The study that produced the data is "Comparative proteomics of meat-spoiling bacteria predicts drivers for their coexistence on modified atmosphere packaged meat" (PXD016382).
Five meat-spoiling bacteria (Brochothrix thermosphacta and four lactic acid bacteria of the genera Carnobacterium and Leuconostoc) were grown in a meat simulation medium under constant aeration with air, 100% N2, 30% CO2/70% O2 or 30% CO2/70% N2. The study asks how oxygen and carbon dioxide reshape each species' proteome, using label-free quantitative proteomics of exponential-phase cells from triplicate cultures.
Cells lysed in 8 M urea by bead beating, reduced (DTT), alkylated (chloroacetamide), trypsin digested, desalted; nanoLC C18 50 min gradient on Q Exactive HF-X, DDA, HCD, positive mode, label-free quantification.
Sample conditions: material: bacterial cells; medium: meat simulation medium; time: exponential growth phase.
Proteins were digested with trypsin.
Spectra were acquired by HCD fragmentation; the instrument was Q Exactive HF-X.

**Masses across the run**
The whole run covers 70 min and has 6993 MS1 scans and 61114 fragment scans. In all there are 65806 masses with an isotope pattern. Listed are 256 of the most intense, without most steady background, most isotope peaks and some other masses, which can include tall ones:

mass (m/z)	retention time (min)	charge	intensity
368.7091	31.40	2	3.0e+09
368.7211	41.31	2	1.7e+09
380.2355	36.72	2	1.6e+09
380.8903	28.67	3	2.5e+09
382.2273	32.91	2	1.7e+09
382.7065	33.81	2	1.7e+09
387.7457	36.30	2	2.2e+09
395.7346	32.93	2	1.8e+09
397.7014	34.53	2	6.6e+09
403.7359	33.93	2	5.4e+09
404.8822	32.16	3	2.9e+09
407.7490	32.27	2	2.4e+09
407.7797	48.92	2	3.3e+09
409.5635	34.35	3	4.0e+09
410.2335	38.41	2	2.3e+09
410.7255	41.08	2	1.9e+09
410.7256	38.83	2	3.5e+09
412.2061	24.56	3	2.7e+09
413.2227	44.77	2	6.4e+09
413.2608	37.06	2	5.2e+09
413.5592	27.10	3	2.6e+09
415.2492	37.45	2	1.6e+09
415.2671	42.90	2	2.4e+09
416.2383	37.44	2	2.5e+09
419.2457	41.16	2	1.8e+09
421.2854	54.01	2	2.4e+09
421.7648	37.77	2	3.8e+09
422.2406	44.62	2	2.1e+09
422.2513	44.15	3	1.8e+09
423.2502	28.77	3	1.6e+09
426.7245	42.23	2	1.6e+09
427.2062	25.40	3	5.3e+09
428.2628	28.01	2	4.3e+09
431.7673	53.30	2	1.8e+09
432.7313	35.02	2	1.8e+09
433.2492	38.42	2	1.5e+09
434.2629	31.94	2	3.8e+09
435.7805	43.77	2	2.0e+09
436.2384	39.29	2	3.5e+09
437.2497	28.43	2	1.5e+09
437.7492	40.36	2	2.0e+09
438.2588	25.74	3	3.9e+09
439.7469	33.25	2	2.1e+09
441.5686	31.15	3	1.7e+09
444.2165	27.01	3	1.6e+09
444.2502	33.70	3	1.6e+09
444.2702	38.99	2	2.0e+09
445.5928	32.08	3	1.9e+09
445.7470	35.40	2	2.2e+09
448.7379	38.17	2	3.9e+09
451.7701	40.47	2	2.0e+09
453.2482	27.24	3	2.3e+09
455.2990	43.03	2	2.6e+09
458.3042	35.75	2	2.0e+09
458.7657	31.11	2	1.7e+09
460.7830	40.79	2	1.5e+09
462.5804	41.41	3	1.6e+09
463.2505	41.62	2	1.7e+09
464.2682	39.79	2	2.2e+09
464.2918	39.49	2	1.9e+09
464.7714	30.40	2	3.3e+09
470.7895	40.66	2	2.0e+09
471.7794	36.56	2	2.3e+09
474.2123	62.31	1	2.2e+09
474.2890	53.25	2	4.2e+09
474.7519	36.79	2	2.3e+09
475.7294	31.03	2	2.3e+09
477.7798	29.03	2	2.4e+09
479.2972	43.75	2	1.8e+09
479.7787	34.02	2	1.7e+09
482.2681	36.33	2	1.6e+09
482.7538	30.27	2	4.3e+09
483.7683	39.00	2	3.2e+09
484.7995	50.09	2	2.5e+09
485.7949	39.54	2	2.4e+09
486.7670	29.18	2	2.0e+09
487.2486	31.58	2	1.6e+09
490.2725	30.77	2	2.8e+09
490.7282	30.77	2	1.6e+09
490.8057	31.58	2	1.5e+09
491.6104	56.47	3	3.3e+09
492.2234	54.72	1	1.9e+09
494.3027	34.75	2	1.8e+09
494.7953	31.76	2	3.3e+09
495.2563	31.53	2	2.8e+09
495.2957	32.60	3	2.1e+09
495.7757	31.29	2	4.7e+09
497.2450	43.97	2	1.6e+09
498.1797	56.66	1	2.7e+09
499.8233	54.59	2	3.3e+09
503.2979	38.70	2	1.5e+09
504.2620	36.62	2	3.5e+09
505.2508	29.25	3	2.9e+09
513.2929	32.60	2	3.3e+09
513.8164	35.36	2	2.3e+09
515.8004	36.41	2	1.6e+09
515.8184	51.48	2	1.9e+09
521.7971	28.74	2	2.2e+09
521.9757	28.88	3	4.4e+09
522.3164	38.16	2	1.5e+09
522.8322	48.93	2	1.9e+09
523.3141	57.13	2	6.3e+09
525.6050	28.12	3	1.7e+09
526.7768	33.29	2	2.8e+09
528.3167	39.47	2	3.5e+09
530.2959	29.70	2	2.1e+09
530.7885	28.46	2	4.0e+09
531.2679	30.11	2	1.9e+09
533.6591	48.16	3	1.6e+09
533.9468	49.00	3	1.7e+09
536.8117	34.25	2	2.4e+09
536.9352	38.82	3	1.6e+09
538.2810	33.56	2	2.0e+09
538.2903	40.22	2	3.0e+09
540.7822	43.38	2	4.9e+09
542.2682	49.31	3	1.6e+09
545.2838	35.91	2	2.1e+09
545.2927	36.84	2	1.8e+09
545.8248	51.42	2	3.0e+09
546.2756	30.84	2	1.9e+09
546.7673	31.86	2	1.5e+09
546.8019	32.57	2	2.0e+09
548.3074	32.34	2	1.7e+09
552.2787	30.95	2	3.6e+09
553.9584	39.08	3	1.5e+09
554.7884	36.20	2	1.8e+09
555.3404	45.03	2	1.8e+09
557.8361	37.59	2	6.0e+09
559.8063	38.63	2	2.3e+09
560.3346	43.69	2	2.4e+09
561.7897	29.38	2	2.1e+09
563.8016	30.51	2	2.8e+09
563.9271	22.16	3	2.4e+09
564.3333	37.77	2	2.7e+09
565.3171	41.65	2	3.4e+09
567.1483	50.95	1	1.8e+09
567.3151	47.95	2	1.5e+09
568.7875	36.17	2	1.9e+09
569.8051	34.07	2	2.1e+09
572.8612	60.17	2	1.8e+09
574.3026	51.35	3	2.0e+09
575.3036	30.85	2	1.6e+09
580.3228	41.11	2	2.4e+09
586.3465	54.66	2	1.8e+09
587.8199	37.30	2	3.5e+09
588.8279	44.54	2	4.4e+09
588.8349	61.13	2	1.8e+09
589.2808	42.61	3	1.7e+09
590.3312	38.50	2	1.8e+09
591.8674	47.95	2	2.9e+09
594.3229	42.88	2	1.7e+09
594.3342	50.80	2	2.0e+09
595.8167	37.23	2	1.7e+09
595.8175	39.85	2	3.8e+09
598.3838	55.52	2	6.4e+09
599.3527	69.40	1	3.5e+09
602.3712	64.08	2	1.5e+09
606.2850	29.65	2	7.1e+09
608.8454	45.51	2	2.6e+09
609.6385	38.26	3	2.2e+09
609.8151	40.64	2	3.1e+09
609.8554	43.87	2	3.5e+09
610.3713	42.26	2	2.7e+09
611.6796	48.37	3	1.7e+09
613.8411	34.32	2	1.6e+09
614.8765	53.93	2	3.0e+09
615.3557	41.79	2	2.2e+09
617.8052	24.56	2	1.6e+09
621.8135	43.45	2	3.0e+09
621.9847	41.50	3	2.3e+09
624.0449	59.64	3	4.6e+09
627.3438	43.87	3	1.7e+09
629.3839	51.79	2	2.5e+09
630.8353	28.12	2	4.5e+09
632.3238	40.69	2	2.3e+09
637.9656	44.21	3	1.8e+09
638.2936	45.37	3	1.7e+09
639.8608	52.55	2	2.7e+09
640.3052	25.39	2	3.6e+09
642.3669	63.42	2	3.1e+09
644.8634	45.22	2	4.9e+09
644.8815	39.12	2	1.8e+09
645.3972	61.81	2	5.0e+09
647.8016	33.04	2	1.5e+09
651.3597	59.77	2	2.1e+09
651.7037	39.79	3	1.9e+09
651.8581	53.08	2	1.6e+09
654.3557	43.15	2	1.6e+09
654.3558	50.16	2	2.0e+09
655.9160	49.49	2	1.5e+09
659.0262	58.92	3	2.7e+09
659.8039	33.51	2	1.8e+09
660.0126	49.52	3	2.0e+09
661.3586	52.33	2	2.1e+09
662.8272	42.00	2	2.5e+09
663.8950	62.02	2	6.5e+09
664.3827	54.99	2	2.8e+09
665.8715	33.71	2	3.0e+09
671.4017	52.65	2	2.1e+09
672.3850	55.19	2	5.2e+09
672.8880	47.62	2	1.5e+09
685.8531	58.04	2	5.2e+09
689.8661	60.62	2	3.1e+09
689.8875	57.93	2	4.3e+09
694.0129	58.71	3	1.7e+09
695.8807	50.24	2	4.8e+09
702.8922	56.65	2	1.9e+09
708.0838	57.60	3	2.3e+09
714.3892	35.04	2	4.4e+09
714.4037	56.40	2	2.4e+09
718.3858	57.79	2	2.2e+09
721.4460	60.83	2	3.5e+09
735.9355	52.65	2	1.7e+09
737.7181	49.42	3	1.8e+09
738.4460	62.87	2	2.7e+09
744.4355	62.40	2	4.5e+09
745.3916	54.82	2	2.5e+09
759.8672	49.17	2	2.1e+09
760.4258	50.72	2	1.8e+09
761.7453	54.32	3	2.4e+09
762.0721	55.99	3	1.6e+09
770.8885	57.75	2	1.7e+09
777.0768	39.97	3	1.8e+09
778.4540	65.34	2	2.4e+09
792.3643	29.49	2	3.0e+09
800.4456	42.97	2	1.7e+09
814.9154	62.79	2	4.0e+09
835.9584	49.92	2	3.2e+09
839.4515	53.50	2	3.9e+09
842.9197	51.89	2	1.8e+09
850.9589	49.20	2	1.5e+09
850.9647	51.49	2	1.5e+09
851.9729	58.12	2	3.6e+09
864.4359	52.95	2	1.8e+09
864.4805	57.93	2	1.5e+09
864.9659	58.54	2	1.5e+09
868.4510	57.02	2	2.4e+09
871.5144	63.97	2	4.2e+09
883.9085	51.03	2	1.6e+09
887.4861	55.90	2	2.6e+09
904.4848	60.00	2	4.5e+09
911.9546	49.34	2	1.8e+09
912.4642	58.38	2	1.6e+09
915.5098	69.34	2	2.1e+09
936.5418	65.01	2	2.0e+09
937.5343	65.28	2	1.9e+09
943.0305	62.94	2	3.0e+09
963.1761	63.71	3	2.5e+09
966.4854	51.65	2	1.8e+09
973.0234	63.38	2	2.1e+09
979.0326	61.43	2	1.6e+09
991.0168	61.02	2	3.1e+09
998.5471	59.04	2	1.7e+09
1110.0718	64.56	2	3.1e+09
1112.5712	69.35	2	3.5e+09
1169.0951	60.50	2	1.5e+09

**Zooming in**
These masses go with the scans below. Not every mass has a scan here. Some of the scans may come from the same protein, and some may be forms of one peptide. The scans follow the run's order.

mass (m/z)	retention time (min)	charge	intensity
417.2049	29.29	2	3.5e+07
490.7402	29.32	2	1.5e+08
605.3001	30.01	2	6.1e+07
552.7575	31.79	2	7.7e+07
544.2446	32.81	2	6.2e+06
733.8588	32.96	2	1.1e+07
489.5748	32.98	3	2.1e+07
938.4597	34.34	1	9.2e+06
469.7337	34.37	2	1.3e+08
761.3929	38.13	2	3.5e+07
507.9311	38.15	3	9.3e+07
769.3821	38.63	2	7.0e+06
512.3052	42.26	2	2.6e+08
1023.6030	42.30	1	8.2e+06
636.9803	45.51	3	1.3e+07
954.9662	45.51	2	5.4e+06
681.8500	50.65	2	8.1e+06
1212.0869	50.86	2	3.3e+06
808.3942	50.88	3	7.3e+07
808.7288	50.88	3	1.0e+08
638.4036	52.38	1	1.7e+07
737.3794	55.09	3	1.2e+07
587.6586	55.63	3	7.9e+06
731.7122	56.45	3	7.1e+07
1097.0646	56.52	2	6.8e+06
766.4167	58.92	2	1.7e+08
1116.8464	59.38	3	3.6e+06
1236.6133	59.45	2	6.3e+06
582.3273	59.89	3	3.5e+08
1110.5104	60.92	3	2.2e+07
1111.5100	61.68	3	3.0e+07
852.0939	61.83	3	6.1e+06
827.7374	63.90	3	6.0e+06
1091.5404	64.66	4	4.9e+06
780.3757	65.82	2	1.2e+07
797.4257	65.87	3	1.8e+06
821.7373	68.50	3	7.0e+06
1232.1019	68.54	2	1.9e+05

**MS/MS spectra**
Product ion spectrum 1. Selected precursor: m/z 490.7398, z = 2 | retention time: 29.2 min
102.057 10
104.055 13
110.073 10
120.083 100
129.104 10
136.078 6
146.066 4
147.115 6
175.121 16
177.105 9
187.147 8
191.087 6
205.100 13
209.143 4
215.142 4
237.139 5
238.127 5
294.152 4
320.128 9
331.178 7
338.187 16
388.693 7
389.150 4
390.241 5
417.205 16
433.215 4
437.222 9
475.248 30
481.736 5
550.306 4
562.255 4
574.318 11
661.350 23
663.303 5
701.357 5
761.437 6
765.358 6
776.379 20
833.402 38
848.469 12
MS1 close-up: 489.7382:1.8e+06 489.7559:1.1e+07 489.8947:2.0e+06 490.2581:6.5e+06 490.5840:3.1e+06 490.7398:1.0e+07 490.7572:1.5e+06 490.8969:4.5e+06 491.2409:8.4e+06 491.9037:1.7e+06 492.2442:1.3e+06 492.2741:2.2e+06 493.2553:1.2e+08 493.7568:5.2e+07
ID: FGDSVHYR
Conf.: secure, 99%
Runners-up: nothing close
Source protein: Alpha,alpha-phosphotrehalase (treC, A0A7Z8D0K5)
Peak assignments: immonium H at 110.073, immonium F at 120.083, immonium Y at 136.078, y1 at 175.121, a2 at 177.105, b2 at 205.100, int VH-28 at 209.143, int VH at 237.139, b3 at 320.128, y5^2+ at 331.178, y2 at 338.187, y6^2+ at 388.693, b4-18 at 389.150, y7^2+ at 417.205, y3 at 475.248, p-18^2+ at 481.736, y4 at 574.318, y5 at 661.350, y6 at 776.379, y7 at 833.402

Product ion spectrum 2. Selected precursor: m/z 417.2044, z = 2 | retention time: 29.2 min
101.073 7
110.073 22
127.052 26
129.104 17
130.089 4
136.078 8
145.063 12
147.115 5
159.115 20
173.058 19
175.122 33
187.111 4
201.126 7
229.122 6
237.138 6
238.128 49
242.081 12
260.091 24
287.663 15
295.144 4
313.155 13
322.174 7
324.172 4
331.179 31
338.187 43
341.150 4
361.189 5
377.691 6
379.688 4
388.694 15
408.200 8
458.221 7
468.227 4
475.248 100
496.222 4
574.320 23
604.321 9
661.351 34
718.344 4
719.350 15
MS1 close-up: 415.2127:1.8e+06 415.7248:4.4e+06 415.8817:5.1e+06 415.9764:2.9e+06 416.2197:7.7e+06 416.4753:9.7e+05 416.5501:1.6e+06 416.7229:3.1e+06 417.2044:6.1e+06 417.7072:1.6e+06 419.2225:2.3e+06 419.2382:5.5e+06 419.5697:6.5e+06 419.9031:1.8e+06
Relative to scan 1, the neutral mass is about 147.07 Da lighter. The two peak together, so the shorter may have broken off the longer in the ion source. The peaks in common include scan 1's y1, y2, y3, y4, y5, y5^2+ and y6^2+. Moved by the same mass: scan 1's b3 to 173.058 (b2 here).
ID: GDSVHYR
Conf.: secure, 99%
Runners-up: nothing close
Source protein: Alpha,alpha-phosphotrehalase (treC, A0A7Z8D0K5)
Peak assignments: immonium H at 110.073, immonium Y at 136.078, a2 at 145.063, int SV-28 at 159.115, b2 at 173.058, y1 at 175.122, int SV at 187.111, int VH at 237.138, b3-18 at 242.081, b3 at 260.091, y4^2+ at 287.663, y5-18^2+ at 322.174, int SVH at 324.172, y5^2+ at 331.179, y2 at 338.187, b4-18 at 341.150, y6-18^2+ at 379.688, y6^2+ at 388.694, p-18^2+ at 408.200, y3-17 at 458.221, a5 at 468.227, y3 at 475.248, b5 at 496.222, y4 at 574.320, y5 at 661.351

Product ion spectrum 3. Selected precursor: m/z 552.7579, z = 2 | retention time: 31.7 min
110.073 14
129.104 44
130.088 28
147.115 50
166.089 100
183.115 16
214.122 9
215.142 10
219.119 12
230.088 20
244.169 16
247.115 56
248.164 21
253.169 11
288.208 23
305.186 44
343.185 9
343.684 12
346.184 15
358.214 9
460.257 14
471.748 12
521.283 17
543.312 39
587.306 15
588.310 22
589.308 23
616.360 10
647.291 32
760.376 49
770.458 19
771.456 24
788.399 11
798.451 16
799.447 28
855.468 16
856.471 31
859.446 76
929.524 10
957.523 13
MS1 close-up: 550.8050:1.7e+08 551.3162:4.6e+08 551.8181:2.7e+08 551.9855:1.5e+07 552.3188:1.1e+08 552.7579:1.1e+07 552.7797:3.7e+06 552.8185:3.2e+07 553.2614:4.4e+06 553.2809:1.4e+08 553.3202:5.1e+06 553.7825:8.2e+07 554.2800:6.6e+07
ID: DSNGDGVGDLR
Conf.: probable, 90%
Runners-up: nothing close
Source protein: Alpha,alpha-phosphotrehalase (treC, A0A7Z8D0K5)
Peak assignments: y2 at 288.208, y4 at 460.257, y8 at 788.399

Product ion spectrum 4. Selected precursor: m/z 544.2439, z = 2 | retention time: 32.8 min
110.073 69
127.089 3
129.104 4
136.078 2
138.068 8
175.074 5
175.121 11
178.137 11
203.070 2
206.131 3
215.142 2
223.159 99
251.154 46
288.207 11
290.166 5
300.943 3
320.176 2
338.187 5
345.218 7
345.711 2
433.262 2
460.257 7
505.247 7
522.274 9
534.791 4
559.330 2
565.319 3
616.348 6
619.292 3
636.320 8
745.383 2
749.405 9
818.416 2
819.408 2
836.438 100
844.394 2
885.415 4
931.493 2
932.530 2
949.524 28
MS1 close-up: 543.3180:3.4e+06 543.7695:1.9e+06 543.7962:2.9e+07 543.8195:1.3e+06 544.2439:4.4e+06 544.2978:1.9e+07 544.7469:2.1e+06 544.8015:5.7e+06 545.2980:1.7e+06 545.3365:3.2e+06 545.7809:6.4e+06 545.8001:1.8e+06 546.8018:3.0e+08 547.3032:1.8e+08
ID: DSN[Ammonia-loss]GDGVGDLR
Conf.: outside chance, 35%
Runners-up: nothing close
Source protein: Alpha,alpha-phosphotrehalase (treC, A0A7Z8D0K5), if the peptide is right
Peak assignments: a2 at 175.074, y1 at 175.121, b2 at 203.070, y2 at 288.207, y4 at 460.257, y5 at 559.330, y6 at 616.348, y9 at 885.415

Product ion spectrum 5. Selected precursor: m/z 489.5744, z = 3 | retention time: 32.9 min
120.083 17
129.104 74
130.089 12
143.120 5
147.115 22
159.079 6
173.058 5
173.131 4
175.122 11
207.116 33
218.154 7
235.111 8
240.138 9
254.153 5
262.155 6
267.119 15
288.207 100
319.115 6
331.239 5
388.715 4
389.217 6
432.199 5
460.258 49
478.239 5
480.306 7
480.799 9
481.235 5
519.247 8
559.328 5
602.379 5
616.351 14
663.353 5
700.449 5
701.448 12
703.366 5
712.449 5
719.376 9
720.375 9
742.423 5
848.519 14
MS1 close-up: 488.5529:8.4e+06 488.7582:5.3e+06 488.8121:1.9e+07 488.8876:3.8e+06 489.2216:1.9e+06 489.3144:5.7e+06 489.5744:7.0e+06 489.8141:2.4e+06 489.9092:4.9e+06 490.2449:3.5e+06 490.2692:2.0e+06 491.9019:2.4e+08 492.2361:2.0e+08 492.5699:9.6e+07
ID: SFKDSNGDGVGDLR
Conf.: secure, 99%
Runners-up: nothing close
Source protein: Alpha,alpha-phosphotrehalase (treC, A0A7Z8D0K5)
Peak assignments: immonium F at 120.083, int GD at 173.058, y1 at 175.122, a2 at 207.116, b2 at 235.111, y2 at 288.207, y4 at 460.258, b4 at 478.239, y5 at 559.328, y6 at 616.351

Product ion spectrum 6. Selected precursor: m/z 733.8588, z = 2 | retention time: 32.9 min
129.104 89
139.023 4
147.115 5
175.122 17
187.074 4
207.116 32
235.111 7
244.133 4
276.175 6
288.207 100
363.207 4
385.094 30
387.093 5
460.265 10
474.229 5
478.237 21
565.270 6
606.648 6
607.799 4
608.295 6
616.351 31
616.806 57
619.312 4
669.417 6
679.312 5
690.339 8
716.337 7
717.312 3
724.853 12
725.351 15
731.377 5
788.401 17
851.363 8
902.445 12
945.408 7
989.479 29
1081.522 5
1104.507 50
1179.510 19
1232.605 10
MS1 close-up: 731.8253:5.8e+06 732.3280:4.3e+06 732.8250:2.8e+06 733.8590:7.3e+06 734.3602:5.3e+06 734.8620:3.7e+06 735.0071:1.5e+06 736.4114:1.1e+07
The same neutral mass as scan 5, in a different charge state and at about the same time. Recurring here: that scan's b2, b4, y1, y2 and y6.
ID: SFKDSNGDGVGDLR
Conf.: secure, 99%
Runners-up: nothing close
Source protein: Alpha,alpha-phosphotrehalase (treC, A0A7Z8D0K5)
Peak assignments: y1 at 175.122, a2 at 207.116, b2 at 235.111, int KD at 244.133, int FK at 276.175, y2 at 288.207, b3 at 363.207, b4 at 478.237, b5 at 565.270, y12-18^2+ at 607.799, y12-17^2+ at 608.295, y6 at 616.351, y12^2+ at 616.806, b6 at 679.312, y13^2+ at 690.339, p-18^2+ at 724.853, p-17^2+ at 725.351, y7 at 731.377, y8 at 788.401, b8 at 851.363, y9 at 902.445, y10 at 989.479, y11 at 1104.507, b12 at 1179.510, y12 at 1232.605

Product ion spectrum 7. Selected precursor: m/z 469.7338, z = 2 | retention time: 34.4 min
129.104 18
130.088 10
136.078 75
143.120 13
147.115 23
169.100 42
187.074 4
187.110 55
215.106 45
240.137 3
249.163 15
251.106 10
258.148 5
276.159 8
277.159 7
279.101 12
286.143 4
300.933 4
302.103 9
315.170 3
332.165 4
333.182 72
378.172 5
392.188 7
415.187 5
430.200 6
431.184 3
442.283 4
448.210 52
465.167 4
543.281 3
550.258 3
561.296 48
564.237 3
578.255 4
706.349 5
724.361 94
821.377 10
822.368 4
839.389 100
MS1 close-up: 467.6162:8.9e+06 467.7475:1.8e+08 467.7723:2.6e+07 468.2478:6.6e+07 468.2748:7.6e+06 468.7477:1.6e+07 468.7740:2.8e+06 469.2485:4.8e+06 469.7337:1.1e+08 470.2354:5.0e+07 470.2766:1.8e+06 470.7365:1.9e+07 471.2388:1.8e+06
ID: VDYLDGEK
Conf.: secure, 99%
Runners-up: nothing close
Source protein: Alpha,alpha-phosphotrehalase (treC, A0A7Z8D0K5)
Peak assignments: y1-18 at 129.104, y1-17 at 130.088, immonium Y at 136.078, y1 at 147.115, int GE at 187.074, a2 at 187.110, b2 at 215.106, int YL-28 at 249.163, int DY-28 at 251.106, y2-18 at 258.148, y2 at 276.159, int YL at 277.159, int DY at 279.101, int LDG at 286.143, int DGE at 302.103, y3-18 at 315.170, y3 at 333.182, b3 at 378.172, int DYL at 392.188, int LDGE at 415.187, y4-18 at 430.200, y4-17 at 431.184, y4 at 448.210, y5-18 at 543.281, y5 at 561.296, y6-18 at 706.349, y6 at 724.361, y7-18 at 821.377, y7-17 at 822.368, y7 at 839.389

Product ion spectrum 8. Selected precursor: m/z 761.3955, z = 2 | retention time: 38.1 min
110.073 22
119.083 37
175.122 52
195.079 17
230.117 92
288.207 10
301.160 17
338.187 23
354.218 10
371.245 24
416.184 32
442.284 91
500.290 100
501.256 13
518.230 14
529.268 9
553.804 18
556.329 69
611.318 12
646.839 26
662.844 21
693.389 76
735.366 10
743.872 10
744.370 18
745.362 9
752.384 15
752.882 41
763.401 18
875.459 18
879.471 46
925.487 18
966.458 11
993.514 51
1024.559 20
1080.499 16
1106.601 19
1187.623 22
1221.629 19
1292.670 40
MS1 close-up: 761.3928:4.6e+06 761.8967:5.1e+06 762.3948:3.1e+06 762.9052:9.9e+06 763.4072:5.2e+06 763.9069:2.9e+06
ID: TQADLNWHNPAVR
Conf.: secure, 99%
Runners-up: nothing close
Source protein: Alpha,alpha-phosphotrehalase (treC, A0A7Z8D0K5)
Peak assignments: immonium H at 110.073, y1 at 175.122, b2 at 230.117, b4 at 416.184, y4 at 442.284, b5 at 529.268, y9^2+ at 553.804, y5 at 556.329, y10^2+ at 611.318, y11^2+ at 646.839, y6 at 693.389, p-18^2+ at 752.384, p-17^2+ at 752.882, y7 at 879.471, b8 at 966.458, y8 at 993.514, b9 at 1080.499, y9 at 1106.601, y10 at 1221.629, y11 at 1292.670

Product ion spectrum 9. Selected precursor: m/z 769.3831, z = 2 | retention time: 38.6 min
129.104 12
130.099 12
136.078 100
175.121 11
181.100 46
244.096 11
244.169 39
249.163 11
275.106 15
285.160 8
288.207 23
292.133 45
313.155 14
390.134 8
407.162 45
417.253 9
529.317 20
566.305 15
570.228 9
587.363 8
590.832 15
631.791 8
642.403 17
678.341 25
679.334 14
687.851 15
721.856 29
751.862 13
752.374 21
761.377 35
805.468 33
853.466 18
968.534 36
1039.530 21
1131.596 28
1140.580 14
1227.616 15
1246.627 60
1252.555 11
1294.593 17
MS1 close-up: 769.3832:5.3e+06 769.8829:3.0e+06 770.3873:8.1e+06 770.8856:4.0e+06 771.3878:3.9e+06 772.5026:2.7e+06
ID: YQDYYYIREPK
Conf.: secure, 99%
Runners-up: nothing close
Source protein: Alpha,alpha-phosphotrehalase (treC, A0A7Z8D0K5)
Peak assignments: y1-18 at 129.104, immonium Y at 136.078, int QD at 244.096, y2 at 244.169, b2-17 at 275.106, b2 at 292.133, b3-17 at 390.134, b3 at 407.162, y4 at 529.317, y8^2+ at 566.305, b4 at 570.228, y5 at 642.403, y10-17^2+ at 679.334, y10^2+ at 687.851, y6 at 805.468, y7 at 968.534, y8 at 1131.596, y9 at 1246.627, b9 at 1294.593

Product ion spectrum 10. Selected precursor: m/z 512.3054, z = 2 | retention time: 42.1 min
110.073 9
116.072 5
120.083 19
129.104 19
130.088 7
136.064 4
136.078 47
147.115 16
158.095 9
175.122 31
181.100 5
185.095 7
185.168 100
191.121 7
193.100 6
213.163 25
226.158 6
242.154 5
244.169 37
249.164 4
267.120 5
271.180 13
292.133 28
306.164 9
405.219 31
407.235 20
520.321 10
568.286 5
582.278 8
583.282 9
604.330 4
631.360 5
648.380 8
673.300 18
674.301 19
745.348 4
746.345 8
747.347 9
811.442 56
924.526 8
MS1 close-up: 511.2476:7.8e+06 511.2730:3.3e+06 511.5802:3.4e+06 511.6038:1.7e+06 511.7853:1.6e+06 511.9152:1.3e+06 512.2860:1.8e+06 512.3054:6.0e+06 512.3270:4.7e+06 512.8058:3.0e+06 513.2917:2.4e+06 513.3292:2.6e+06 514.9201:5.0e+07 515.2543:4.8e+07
ID: VIYQIYPK
Conf.: secure, 99%
Runners-up: nothing close
Source protein: Alpha,alpha-phosphotrehalase (treC, A0A7Z8D0K5)
Peak assignments: y1-18 at 129.104, y1-17 at 130.088, immonium Y at 136.078, y1 at 147.115, a2 at 185.168, b2 at 213.163, y2-18 at 226.158, int QI at 242.154, y2 at 244.169, int YQ at 292.133, int IYQ at 405.219, y3 at 407.235, y4 at 520.321, int YQIY at 568.286, y5-17 at 631.360, y5 at 648.380, y6 at 811.442, y7 at 924.526

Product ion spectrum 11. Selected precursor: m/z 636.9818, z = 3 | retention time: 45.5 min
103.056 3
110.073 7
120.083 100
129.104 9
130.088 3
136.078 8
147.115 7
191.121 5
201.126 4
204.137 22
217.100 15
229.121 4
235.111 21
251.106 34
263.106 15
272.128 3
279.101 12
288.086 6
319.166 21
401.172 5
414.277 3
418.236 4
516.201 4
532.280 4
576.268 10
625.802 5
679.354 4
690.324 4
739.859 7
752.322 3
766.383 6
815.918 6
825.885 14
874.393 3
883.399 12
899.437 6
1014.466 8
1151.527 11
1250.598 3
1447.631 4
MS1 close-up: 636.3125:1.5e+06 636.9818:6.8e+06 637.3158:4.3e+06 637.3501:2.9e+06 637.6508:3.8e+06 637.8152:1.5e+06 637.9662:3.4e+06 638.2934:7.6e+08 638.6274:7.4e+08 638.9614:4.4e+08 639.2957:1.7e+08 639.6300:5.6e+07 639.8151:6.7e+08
ID: DYVDIETHNAYAELQK
Conf.: uncertain, 60%
Runners-up: nothing close
Source protein: Alpha,alpha-phosphotrehalase (treC, A0A7Z8D0K5), if the peptide is right
Peak assignments: immonium H at 110.073, y1-17 at 130.088, immonium Y at 136.078, y1 at 147.115, a2 at 251.106, b2 at 279.101, b13-18^2+ at 752.322, y13^2+ at 766.383, y14^2+ at 815.918

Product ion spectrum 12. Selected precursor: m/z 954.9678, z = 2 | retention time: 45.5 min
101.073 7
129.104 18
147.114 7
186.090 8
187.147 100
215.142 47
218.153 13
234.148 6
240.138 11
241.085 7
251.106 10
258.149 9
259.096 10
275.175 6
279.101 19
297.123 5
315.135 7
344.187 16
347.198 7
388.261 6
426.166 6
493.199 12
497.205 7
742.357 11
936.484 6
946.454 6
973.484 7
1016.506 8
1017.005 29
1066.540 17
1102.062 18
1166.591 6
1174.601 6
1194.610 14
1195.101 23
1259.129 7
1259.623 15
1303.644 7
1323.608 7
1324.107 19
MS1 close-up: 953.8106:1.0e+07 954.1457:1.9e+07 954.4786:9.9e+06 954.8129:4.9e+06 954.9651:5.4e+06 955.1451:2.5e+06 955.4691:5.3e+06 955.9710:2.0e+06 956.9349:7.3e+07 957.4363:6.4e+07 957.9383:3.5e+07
ID: DYVDIETHNAYAELQK
Conf.: secure, 99%
Runners-up: nothing close
Source protein: Alpha,alpha-phosphotrehalase (treC, A0A7Z8D0K5)
Peak assignments: immonium Q at 101.073, y1-18 at 129.104, y1 at 147.114, a2 at 251.106, y2-17 at 258.149, y2 at 275.175, b2 at 279.101, y3 at 388.261, b4 at 493.199, y8 at 936.484, p-17^2+ at 946.454, y10 at 1174.601, y11 at 1303.644

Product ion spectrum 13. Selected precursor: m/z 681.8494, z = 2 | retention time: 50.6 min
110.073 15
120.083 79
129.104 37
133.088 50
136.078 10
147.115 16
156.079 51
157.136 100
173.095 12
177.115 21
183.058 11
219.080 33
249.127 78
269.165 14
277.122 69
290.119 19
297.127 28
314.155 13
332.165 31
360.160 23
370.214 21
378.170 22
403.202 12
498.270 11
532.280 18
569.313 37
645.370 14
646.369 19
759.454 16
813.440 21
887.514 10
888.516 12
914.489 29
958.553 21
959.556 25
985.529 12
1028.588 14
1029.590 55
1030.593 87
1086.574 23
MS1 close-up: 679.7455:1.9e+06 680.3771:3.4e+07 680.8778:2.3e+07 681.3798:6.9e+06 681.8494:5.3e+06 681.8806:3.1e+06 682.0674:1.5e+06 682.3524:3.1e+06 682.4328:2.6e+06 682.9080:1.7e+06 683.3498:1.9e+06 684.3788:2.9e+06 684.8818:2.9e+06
ID: FETATMLAQTIH
Conf.: secure, 99%
Runners-up: nothing close
Source protein: Alpha,alpha-phosphotrehalase (treC, A0A7Z8D0K5)
Peak assignments: immonium H at 110.073, immonium F at 120.083, y1 at 156.079, int TA at 173.095, a2 at 249.127, y2 at 269.165, b2 at 277.122, b3-18 at 360.160, y3 at 370.214, b3 at 378.170, y4 at 498.270, y5 at 569.313, y7 at 813.440, y8 at 914.489, y9 at 985.529, y10 at 1086.574

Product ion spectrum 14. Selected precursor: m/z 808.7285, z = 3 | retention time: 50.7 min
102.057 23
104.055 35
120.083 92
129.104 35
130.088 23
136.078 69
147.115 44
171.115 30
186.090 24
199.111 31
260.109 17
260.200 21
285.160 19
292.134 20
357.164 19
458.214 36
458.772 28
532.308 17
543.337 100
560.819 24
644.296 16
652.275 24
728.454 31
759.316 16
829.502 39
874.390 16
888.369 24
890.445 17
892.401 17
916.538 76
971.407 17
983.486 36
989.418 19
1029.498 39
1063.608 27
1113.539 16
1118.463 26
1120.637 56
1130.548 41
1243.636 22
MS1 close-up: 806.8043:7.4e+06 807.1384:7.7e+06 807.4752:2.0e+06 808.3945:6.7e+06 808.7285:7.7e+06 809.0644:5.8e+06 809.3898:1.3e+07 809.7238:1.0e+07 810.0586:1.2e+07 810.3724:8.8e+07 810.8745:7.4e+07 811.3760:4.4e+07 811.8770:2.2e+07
ID: TPMQWDETENAGFSTGKPWLK via the M+1 peak
Conf.: probable, 90%
Runners-up: PTMQWDETENAGFSTGKPWLK via the M+1 peak (outside chance, 10%)
Source protein: Alpha,alpha-phosphotrehalase (treC, A0A7Z8D0K5)
Peak assignments under the best match: immonium E at 102.057, immonium M at 104.055, immonium F at 120.083, y1-18 at 129.104, y1-17 at 130.088, y1 at 147.115, a2 at 171.115, int NA at 186.090, b2 at 199.111, int MQ at 260.109, y2 at 260.200, int GFS at 292.134, int PMQ at 357.164, b4 at 458.214, y8^2+ at 458.772, y9^2+ at 532.308, y4 at 543.337, y10^2+ at 560.819, b5 at 644.296, y6 at 728.454, y7 at 829.502, b7 at 888.369, y16^2+ at 890.445, y8 at 916.538, b8-18 at 971.407, y17^2+ at 983.486, b8 at 989.418, y9 at 1063.608, b9 at 1118.463, y10 at 1120.637

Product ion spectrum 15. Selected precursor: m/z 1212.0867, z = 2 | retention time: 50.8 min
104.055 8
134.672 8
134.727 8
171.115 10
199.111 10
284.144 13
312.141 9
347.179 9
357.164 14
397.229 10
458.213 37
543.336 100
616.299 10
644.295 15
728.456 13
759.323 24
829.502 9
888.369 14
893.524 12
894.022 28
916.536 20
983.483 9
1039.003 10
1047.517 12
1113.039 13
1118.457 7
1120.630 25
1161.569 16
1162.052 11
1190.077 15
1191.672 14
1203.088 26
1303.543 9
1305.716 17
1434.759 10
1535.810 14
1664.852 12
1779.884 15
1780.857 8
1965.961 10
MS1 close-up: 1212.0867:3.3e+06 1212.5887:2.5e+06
ID: TPMQWDETENAGFSTGKPWLK
Conf.: secure, 99%
Runners-up: nothing close
Source protein: Alpha,alpha-phosphotrehalase (treC, A0A7Z8D0K5)
Peak assignments: immonium M at 104.055, a2 at 171.115, b2 at 199.111, int PW at 284.144, b3-18 at 312.141, int PMQ at 357.164, int PWL at 397.229, b4 at 458.213, y4 at 543.336, a5 at 616.299, b5 at 644.295, y6 at 728.456, b6 at 759.323, y7 at 829.502, b7 at 888.369, y8 at 916.536, y17^2+ at 983.483, y18-17^2+ at 1039.003, y18^2+ at 1047.517, y19^2+ at 1113.039, b9 at 1118.457, y10 at 1120.630, y20^2+ at 1161.569, y11 at 1191.672, p-18^2+ at 1203.088, b11 at 1303.543, y12 at 1305.716, y13 at 1434.759, y14 at 1535.810, y15 at 1664.852, y16 at 1779.884, y17 at 1965.961

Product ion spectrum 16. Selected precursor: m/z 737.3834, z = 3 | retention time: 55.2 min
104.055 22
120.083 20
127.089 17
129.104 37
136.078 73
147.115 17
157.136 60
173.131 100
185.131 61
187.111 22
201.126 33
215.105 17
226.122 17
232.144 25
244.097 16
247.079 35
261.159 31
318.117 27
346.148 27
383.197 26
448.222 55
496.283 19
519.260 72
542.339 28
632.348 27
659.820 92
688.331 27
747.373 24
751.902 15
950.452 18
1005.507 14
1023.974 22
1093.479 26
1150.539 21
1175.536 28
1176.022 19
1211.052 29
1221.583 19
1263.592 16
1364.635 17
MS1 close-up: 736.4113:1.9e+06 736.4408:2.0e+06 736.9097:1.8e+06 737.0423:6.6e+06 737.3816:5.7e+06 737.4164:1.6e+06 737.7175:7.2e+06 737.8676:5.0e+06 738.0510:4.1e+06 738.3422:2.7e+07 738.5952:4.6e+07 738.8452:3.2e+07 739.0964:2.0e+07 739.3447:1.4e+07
ID: not identified

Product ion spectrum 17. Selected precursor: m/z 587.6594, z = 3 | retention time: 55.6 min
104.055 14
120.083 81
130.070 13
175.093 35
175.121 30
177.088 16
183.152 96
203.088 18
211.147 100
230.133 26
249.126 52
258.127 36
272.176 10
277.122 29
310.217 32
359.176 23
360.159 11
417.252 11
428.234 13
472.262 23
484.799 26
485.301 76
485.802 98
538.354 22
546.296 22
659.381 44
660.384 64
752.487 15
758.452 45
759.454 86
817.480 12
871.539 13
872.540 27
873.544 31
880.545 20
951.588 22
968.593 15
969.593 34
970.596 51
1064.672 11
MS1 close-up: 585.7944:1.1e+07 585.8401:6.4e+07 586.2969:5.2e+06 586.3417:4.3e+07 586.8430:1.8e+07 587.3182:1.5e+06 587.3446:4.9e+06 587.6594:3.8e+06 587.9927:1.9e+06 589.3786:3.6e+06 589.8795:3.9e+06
ID: FETATM[Oxidation]LAQTIHLLR
Conf.: secure, 99%
Runners-up: nothing close
Source protein: Alpha,alpha-phosphotrehalase (treC, A0A7Z8D0K5)
Peak assignments: immonium M at 104.055, immonium F at 120.083, y1 at 175.121, a2 at 249.126, b2 at 277.122, b3-18 at 360.159, y4 at 538.354, y6 at 752.487, y7 at 880.545, y8 at 951.588, y9 at 1064.672

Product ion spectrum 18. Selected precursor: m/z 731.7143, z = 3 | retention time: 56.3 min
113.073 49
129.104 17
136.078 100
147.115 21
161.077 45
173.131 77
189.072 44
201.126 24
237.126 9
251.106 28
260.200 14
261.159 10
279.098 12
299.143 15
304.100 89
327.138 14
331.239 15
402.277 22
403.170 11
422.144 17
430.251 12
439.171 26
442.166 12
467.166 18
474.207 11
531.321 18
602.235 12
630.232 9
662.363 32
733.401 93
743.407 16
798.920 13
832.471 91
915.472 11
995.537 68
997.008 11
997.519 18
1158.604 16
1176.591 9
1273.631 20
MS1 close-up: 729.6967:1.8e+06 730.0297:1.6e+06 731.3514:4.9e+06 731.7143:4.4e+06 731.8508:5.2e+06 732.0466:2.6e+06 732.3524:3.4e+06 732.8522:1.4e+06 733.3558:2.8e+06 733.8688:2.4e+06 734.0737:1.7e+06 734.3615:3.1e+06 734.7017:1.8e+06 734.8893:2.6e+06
ID: SLYTDQPIVHEYLMELNK
Conf.: probable, 90%
Runners-up: nothing close
Source protein: Alpha,alpha-phosphotrehalase (treC, A0A7Z8D0K5)
Peak assignments: y1-18 at 129.104, immonium Y at 136.078, y1 at 147.115, a2 at 173.131, b2 at 201.126, y2 at 261.159, y12^2+ at 743.407, y13-17^2+ at 798.920, y15^2+ at 915.472, y16^2+ at 997.008, y9 at 1176.591
Likely interfering peptide: GMDYYVAMEAALK, 2+, precursor 731.35. Ions: b2 at 189.072, y2 at 260.200, b3 at 304.100, y3 at 331.239, y4 at 402.277, b4 at 467.166, y5 at 531.321, b5 at 630.232, y6 at 662.363, y7 at 733.401, y8 at 832.471, y9 at 995.537, y10 at 1158.604, y11 at 1273.631

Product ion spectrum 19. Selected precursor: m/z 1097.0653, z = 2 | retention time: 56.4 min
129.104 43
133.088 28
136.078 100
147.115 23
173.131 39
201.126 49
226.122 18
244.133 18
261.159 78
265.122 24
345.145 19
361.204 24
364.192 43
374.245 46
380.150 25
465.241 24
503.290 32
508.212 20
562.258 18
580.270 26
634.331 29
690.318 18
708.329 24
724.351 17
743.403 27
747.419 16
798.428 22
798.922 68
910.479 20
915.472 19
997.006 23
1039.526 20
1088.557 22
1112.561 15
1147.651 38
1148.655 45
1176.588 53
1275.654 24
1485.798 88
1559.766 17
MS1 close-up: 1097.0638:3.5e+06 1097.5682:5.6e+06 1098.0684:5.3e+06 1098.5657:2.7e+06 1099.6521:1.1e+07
The same neutral mass as scan 18, in a different charge state and at about the same time. Recurring here: that scan's b2, y1, y2, y9, y12^2+, y15^2+ and y16^2+.
ID: SLYTDQPIVHEYLMELNK
Conf.: secure, 99%
Runners-up: nothing close
Source protein: Alpha,alpha-phosphotrehalase (treC, A0A7Z8D0K5)
Peak assignments: y1-18 at 129.104, immonium Y at 136.078, y1 at 147.115, a2 at 173.131, b2 at 201.126, int QP at 226.122, y2-17 at 244.133, y2 at 261.159, int YT at 265.122, int TDQ at 345.145, b3 at 364.192, y3 at 374.245, int YTD at 380.150, b4 at 465.241, y4 at 503.290, int YTDQ at 508.212, b5-18 at 562.258, b5 at 580.270, y5 at 634.331, b6-18 at 690.318, b6 at 708.329, y12^2+ at 743.403, y6 at 747.419, y13-18^2+ at 798.428, y13-17^2+ at 798.922, y7 at 910.479, y15^2+ at 915.472, y16^2+ at 997.006, y8 at 1039.526, p-17^2+ at 1088.557, y9 at 1176.588, y10 at 1275.654, y12 at 1485.798

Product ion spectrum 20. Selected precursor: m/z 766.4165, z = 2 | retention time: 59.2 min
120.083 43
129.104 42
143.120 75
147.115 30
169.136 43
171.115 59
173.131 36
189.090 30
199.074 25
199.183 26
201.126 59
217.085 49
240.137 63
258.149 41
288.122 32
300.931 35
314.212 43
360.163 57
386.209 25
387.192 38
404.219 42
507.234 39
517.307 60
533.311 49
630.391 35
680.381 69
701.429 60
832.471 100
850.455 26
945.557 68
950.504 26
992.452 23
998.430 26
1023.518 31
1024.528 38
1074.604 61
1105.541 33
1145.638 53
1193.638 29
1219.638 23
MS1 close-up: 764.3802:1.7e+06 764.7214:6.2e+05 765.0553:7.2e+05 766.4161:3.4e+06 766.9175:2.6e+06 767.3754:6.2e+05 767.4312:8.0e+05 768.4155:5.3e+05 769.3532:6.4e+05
ID: GLSEAEIMAIIQEK
Conf.: secure, 99%
Runners-up: nothing close
Source protein: Alpha,alpha-phosphotrehalase (treC, A0A7Z8D0K5)
Peak assignments: y1-18 at 129.104, a2 at 143.120, y1 at 147.115, b2 at 171.115, int LS-28 at 173.131, int SE-28 at 189.090, int SE-18 at 199.074, int LS at 201.126, int SE at 217.085, b3-18 at 240.137, b3 at 258.149, int SEA at 288.122, y3-18 at 386.209, b4 at 387.192, y3 at 404.219, y4 at 517.307, y5 at 630.391, y6 at 701.429, y7 at 832.471, y8 at 945.557, y9 at 1074.604, y10 at 1145.638

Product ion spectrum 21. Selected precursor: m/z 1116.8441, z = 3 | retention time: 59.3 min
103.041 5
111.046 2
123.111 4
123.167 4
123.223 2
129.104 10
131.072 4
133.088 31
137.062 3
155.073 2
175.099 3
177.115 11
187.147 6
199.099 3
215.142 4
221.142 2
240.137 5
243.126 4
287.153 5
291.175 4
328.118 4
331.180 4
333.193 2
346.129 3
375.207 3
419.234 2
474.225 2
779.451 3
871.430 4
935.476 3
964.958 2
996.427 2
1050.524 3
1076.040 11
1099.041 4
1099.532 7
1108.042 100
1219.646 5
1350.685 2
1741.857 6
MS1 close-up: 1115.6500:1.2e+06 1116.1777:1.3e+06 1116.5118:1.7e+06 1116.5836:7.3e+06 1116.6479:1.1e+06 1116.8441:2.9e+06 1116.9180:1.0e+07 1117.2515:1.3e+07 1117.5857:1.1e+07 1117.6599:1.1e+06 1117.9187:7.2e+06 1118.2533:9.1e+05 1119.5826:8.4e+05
ID: no peptide assigned

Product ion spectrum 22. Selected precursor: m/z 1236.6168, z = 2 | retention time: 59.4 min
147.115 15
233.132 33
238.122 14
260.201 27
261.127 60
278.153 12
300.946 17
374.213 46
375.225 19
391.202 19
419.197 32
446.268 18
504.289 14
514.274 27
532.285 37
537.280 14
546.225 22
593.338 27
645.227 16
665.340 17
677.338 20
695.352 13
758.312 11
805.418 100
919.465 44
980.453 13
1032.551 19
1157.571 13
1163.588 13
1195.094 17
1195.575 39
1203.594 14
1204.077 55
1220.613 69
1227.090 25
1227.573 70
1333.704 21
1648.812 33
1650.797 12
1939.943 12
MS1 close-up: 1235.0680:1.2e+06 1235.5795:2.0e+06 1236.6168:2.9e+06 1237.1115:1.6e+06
ID: GTPYIYQGEEIGMLNPDFADIK via the M+1 peak
Conf.: secure, 99%
Runners-up: nothing close
Source protein: Alpha,alpha-phosphotrehalase (treC, A0A7Z8D0K5)
Peak assignments: y1 at 147.115, int PY-28 at 233.132, b3-18 at 238.122, y2 at 260.201, int PY at 261.127, int PYI at 374.213, y3 at 375.225, a4 at 391.202, b4 at 419.197, y4 at 446.268, a5 at 504.289, b5-18 at 514.274, b5 at 532.285, int PYIY at 537.280, int PDFAD at 546.225, y5 at 593.338, int PYIYQ at 665.340, b6-18 at 677.338, b6 at 695.352, y7 at 805.418, y8 at 919.465, y9 at 1032.551, y10 at 1163.588, y11-17 at 1203.594, y11 at 1220.613, y12 at 1333.704, y15 at 1648.812, y17 at 1939.943

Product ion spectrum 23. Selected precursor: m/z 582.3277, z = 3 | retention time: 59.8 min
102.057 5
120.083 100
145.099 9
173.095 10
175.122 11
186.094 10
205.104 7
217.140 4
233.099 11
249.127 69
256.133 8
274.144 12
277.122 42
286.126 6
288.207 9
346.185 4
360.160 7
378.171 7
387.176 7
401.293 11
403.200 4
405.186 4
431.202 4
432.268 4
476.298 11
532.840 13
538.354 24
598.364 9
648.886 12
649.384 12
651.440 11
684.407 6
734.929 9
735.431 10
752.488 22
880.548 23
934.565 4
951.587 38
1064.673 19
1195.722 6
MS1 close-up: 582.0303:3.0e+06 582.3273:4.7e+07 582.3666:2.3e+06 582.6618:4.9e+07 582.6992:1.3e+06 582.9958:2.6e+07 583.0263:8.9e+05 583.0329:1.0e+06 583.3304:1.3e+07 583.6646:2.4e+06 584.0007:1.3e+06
Relative to scan 17, this peptide measures about 16.00 Da lighter. Shared peaks include that scan's b2, y1, y4, y6, y7, y8 and y9.
ID: FETATMLAQTIHLLR
Conf.: secure, 99%
Runners-up: nothing close
Source protein: Alpha,alpha-phosphotrehalase (treC, A0A7Z8D0K5)
Peak assignments: immonium E at 102.057, immonium F at 120.083, int TA-28 at 145.099, int TA at 173.095, y1 at 175.122, int TM-28 at 205.104, int TM at 233.099, a2 at 249.127, int TAT-18 at 256.133, int TAT at 274.144, b2 at 277.122, y2 at 288.207, int TML at 346.185, b3-18 at 360.160, b3 at 378.171, y3 at 401.293, int TATM at 405.186, b4-18 at 431.202, y7-17^2+ at 432.268, y8^2+ at 476.298, y9^2+ at 532.840, y4 at 538.354, y10^2+ at 598.364, y11^2+ at 648.886, y11^2+ iso1 at 649.384, y5 at 651.440, y12^2+ at 684.407, y13^2+ at 734.929, y13^2+ iso1 at 735.431, y6 at 752.488, y7 at 880.548, y8-17 at 934.565, y8 at 951.587, y9 at 1064.673, y10 at 1195.722

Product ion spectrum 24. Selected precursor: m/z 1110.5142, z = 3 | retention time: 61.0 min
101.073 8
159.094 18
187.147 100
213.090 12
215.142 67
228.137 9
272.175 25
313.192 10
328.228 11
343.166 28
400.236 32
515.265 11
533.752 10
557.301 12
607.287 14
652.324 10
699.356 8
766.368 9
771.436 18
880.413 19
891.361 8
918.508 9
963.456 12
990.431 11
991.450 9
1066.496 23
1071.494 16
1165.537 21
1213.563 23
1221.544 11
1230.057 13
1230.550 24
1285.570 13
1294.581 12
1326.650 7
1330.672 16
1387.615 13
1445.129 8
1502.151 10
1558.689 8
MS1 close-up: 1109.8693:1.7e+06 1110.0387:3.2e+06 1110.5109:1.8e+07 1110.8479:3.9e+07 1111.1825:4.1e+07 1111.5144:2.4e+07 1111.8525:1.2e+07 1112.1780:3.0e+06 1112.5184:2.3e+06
ID: TILNDWQEGMSEGNGWNALFWNNHDQPR
Conf.: secure, 99%
Runners-up: nothing close
Source protein: Alpha,alpha-phosphotrehalase (treC, A0A7Z8D0K5)
Peak assignments: immonium Q at 101.073, immonium W at 159.094, a2 at 187.147, b2 at 215.142, int LN at 228.137, y2 at 272.175, b3 at 328.228, int LND at 343.166, y3 at 400.236, y4 at 515.265, y8^2+ at 533.752, b5 at 557.301, y9^2+ at 607.287, y5 at 652.324, y6 at 766.368, y7 at 880.413, y16^2+ at 963.456, y8 at 1066.496, y18^2+ at 1071.494, y20^2+ at 1165.537, y9 at 1213.563, y21-17^2+ at 1221.544, y21^2+ at 1230.057, y21^2+ iso1 at 1230.550, y22-17^2+ at 1285.570, y10 at 1326.650

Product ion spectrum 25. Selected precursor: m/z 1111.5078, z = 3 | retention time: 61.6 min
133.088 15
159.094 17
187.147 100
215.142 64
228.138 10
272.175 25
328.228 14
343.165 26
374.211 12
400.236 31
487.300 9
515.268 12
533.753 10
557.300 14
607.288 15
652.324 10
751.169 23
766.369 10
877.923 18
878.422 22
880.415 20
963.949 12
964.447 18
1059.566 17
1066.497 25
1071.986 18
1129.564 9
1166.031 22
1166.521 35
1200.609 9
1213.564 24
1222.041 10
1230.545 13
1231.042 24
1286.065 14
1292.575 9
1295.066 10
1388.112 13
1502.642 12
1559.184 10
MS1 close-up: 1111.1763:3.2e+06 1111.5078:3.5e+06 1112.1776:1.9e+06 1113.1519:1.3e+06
ID: TILNDWQEGMSEGN[Deamidated]GWNALFWNNHDQPR via the M+2 peak
Conf.: probable, 85%
Runners-up: nothing close
Source protein: Alpha,alpha-phosphotrehalase (treC, A0A7Z8D0K5)
Peak assignments: immonium W at 159.094, a2 at 187.147, b2 at 215.142, int LN at 228.138, y2 at 272.175, b3 at 328.228, int LND at 343.165, y3 at 400.236, y4 at 515.268, y8^2+ at 533.753, b5 at 557.300, y9^2+ at 607.288, y5 at 652.324, y6 at 766.369, y14^2+ at 877.923, y14^2+ iso1 at 878.422, y7 at 880.415, y16^2+ at 963.949, y16^2+ iso1 at 964.447, y8 at 1066.497, y18^2+ at 1071.986, y9 at 1213.564, y21^2+ at 1230.545, y21^2+ iso1 at 1231.042, y22-17^2+ at 1286.065

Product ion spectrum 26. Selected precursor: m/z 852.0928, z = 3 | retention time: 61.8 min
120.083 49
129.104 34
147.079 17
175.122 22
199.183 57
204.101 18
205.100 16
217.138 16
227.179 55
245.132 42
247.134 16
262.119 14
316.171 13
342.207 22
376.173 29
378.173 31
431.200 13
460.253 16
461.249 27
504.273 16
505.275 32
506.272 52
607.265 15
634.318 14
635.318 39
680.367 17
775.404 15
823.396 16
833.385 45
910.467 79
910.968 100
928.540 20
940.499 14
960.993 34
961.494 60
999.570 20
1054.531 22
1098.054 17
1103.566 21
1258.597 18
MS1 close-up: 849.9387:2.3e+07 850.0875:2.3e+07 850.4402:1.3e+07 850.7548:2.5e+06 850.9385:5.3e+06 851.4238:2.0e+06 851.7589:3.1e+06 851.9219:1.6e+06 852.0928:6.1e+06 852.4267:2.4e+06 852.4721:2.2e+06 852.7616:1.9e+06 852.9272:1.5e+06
ID: FGGPSWTPFGETGKYFLNLYDR via the M+2 peak
Conf.: probable, 90%
Runners-up: nothing close
Source protein: Alpha,alpha-phosphotrehalase (treC, A0A7Z8D0K5)
Peak assignments: immonium F at 120.083, y1 at 175.122, b2 at 205.100, b3 at 262.119, int PFGE at 431.200, y15^2+ at 910.467, y15^2+ iso1 at 910.968, y7 at 940.499, y16^2+ at 960.993, y16^2+ iso1 at 961.494, y8 at 1103.566

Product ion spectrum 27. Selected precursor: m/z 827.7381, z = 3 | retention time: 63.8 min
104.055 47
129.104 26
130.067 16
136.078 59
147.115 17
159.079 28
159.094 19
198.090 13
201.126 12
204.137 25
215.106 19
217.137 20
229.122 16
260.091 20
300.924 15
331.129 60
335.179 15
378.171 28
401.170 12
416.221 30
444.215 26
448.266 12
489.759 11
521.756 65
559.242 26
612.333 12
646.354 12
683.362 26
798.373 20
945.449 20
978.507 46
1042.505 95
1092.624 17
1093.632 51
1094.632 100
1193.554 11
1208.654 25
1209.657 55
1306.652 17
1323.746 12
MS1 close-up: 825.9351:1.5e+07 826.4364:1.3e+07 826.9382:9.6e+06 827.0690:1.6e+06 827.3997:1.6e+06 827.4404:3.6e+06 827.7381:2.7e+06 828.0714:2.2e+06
ID: VDYLDGEKWSLMPFDFM[Oxidation]ELK via the M+2 peak
Conf.: probable, 90%
Runners-up: nothing close
Source protein: Alpha,alpha-phosphotrehalase (treC, A0A7Z8D0K5)
Peak assignments: immonium M at 104.055, y1-18 at 129.104, immonium Y at 136.078, y1 at 147.115, immonium W at 159.094, b2 at 215.106, b3 at 378.171, y8-64^2+ at 489.759, y8^2+ at 521.756, y6 at 798.373, y7 at 945.449, y8-64 at 978.507, y8 at 1042.505, b10 at 1193.554, b11 at 1306.652

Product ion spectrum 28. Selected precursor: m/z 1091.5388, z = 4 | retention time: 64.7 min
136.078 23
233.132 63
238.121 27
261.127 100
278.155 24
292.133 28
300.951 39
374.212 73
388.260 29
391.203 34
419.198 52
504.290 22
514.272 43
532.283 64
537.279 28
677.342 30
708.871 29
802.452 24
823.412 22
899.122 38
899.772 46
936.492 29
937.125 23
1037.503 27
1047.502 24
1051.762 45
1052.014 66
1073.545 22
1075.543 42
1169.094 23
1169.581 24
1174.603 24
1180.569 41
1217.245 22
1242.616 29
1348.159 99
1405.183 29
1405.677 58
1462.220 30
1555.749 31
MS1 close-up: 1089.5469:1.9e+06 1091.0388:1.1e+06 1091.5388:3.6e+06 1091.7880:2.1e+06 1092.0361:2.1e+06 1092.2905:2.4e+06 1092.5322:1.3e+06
ID: GTPYIYQGEEIGMLNPDFADIKDYVDIETHNAYAELQK via the M+2 peak
Conf.: favoured, 75%
Runners-up: GTPYIYQGEEIGMLN[Deamidated]PDFADIKDYVDIETHNAYAELQK via the M+1 peak (outside chance, 15%)
Source protein: Alpha,alpha-phosphotrehalase (treC, A0A7Z8D0K5)
Peak assignments under the best match: immonium Y at 136.078, int PY-28 at 233.132, b3-18 at 238.121, int PY at 261.127, int YQ at 292.133, int PYI at 374.212, y3 at 388.260, a4 at 391.203, b4 at 419.198, a5 at 504.290, b5-18 at 514.272, b5 at 532.283, y9^2+ at 537.279, b6-18 at 677.342, y12^2+ at 708.871, b7 at 823.412, y23^3+ at 899.122, y8 at 936.492, y24^3+ at 937.125, y27^3+ at 1037.503, y9 at 1073.545, y18^2+ at 1075.543, y10 at 1174.603, b31^3+ at 1180.569, y23^2+ at 1348.159, y24^2+ at 1405.183, b37^3+ at 1405.677, y27^2+ at 1555.749

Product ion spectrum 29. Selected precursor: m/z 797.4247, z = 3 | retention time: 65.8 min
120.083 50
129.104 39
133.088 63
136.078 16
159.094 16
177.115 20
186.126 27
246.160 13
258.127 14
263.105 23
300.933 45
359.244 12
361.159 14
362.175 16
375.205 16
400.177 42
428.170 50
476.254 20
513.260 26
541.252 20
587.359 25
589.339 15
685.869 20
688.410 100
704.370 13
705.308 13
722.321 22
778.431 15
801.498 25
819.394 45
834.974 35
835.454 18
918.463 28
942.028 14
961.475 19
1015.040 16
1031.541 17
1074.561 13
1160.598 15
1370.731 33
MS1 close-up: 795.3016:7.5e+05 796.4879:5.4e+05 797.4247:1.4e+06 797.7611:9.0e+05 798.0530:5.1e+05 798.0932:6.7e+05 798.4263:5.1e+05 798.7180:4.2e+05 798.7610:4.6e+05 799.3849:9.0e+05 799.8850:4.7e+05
ID: FDVM[Oxidation]NVIGKPLELVDDLTGNGK
Conf.: secure, 99%
Runners-up: nothing close
Source protein: Alpha,alpha-phosphotrehalase (treC, A0A7Z8D0K5)
Peak assignments: immonium F at 120.083, y1-18 at 129.104, y2-18 at 186.126, b2 at 263.105, int VM[Oxidation]N at 361.159, b3 at 362.175, y4 at 375.205, y5 at 476.254, y6 at 589.339, y13^2+ at 685.869, y7 at 704.370, b6-17 at 705.308, b6 at 722.321, y15^2+ at 778.431, y8 at 819.394, y16^2+ at 834.974, b15-17^2+ at 835.454, y9 at 918.463, y19^2+ at 1015.040, y10 at 1031.541, y11 at 1160.598, y13 at 1370.731

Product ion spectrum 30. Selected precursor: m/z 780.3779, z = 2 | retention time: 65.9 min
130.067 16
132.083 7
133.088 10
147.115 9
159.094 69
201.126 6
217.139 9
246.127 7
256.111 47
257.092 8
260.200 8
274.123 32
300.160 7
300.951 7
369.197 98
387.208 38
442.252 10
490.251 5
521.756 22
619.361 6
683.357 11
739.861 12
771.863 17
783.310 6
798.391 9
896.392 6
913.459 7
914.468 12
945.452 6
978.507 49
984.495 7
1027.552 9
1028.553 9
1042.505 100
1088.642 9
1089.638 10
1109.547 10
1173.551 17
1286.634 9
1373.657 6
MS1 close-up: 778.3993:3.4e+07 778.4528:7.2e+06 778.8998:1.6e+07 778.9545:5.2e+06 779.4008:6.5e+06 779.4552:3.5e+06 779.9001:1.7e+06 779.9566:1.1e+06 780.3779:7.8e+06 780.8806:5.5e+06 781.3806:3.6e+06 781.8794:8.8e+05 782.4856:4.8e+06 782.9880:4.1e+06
ID: WSLMPFDFM[Oxidation]ELK
Conf.: secure, 99%
Runners-up: nothing close
Source protein: Alpha,alpha-phosphotrehalase (treC, A0A7Z8D0K5)
Peak assignments: y1 at 147.115, immonium W at 159.094, int SL at 201.126, a2 at 246.127, b2-18 at 256.111, y2 at 260.200, b2 at 274.123, b3-18 at 369.197, b3 at 387.208, y8^2+ at 521.756, y5 at 683.357, p-17^2+ at 771.863, int PFDFM[Oxidation]E at 783.310, y7 at 945.452, y8-64 at 978.507, y8 at 1042.505, y9-64 at 1109.547, y9 at 1173.551, y10 at 1286.634, y11 at 1373.657

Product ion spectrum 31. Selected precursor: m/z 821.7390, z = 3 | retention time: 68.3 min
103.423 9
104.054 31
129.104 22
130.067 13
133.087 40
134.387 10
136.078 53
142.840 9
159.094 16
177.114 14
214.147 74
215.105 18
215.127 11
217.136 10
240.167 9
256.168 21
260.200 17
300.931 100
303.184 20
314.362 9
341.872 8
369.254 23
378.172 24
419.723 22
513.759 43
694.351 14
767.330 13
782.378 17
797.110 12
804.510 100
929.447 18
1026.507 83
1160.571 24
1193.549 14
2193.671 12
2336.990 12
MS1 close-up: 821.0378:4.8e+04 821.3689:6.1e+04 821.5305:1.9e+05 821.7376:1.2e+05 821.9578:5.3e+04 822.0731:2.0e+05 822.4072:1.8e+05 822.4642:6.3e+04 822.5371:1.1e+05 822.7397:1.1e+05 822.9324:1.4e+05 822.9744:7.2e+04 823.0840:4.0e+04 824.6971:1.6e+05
ID: VDYLDGEKWSLMPFDFMELK
Conf.: probable, 90%
Runners-up: nothing close
Source protein: Alpha,alpha-phosphotrehalase (treC, A0A7Z8D0K5)
Peak assignments: immonium M at 104.054, y1-18 at 129.104, immonium Y at 136.078, immonium W at 159.094, b2 at 215.105, y2 at 260.200, b3 at 378.172, y8^2+ at 513.759, y6 at 782.378, y7 at 929.447, y8 at 1026.507, b10 at 1193.549

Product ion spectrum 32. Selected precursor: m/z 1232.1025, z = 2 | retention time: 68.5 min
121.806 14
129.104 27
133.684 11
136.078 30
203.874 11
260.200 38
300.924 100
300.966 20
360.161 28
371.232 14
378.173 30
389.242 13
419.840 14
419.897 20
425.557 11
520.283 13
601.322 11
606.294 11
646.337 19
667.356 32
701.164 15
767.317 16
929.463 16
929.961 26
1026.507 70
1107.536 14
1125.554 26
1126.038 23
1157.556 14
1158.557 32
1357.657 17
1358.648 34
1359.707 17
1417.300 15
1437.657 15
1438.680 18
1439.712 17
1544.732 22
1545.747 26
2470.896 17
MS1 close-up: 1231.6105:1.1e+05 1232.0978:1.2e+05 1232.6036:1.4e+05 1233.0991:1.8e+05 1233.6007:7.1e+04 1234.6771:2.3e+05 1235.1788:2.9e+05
Same neutral mass as scan 31, in a different charge state and at about the same time. The peaks in common include that scan's b3, y2 and y8.
ID: VDYLDGEKWSLMPFDFMELK
Conf.: probable, 90%
Runners-up: nothing close
Source protein: Alpha,alpha-phosphotrehalase (treC, A0A7Z8D0K5)
Peak assignments: y1-18 at 129.104, immonium Y at 136.078, y2 at 260.200, b3-18 at 360.161, y3-18 at 371.232, b3 at 378.173, y3 at 389.242, y4 at 520.283, b5 at 606.294, y5 at 667.356, int PFDFME at 767.317, y15^2+ at 929.463, y15^2+ iso1 at 929.961, y8 at 1026.507, y9 at 1157.556, y11 at 1357.657, b12 at 1437.657

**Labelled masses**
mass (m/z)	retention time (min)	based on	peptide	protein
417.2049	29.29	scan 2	GDSVHYR	treC
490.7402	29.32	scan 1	FGDSVHYR	treC
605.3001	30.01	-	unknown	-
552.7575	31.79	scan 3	DSNGDGVGDLR	treC
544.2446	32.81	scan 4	DSN[Ammonia-loss]GDGVGDLR (only a guess)	treC, if the peptide is right
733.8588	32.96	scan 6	SFKDSNGDGVGDLR	treC
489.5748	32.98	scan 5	SFKDSNGDGVGDLR	treC
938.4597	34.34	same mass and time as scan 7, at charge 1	VDYLDGEK	treC
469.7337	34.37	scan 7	VDYLDGEK	treC
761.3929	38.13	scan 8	TQADLNWHNPAVR	treC
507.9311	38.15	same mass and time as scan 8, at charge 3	TQADLNWHNPAVR	treC
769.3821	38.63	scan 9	YQDYYYIREPK	treC
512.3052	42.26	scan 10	VIYQIYPK	treC
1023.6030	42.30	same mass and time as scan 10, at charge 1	VIYQIYPK	treC
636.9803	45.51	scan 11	DYVDIETHNAYAELQK (uncertain)	treC, if the peptide is right
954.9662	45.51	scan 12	DYVDIETHNAYAELQK	treC
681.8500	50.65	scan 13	FETATMLAQTIH	treC
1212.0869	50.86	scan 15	TPMQWDETENAGFSTGKPWLK	treC
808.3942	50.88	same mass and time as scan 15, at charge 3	TPMQWDETENAGFSTGKPWLK	treC
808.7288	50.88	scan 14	TPMQWDETENAGFSTGKPWLK via the M+1 peak	treC
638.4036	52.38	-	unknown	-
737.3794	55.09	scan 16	unknown	-
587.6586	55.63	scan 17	FETATM[Oxidation]LAQTIHLLR	treC
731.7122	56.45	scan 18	SLYTDQPIVHEYLMELNK	treC
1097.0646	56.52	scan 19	SLYTDQPIVHEYLMELNK	treC
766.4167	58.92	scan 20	GLSEAEIMAIIQEK	treC
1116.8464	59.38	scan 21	unknown	-
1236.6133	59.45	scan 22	GTPYIYQGEEIGMLNPDFADIK via the M+1 peak	treC
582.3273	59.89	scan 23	FETATMLAQTIHLLR	treC
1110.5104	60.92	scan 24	TILNDWQEGMSEGNGWNALFWNNHDQPR	treC
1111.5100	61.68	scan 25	TILNDWQEGMSEGN[Deamidated]GWNALFWNNHDQPR via the M+2 peak	treC
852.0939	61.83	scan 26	FGGPSWTPFGETGKYFLNLYDR via the M+2 peak	treC
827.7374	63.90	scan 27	VDYLDGEKWSLMPFDFM[Oxidation]ELK via the M+2 peak	treC
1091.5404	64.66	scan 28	GTPYIYQGEEIGMLNPDFADIKDYVDIETHNAYAELQK via the M+2 peak (uncertain)	treC
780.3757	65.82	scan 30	WSLMPFDFM[Oxidation]ELK	treC
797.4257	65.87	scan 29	FDVM[Oxidation]NVIGKPLELVDDLTGNGK	treC
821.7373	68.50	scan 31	VDYLDGEKWSLMPFDFMELK	treC
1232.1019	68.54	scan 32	VDYLDGEKWSLMPFDFMELK	treC

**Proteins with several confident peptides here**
- Scans 1, 2, 3, 5, 6, 7, 8, 9, 10, 12, 13, 14, 15, 17, 18, 19, 20, 22, 23, 24, 25, 26, 27, 28, 29, 30, 31 and 32: 21 peptides of Alpha,alpha-phosphotrehalase (treC, A0A7Z8D0K5). These scans cover residues 8-29, 119-129, 142-176, 196-235, 280-327, 332-392, 394-407 and 414-434 of its 551 residues. Scans 4 and 11 may belong here too.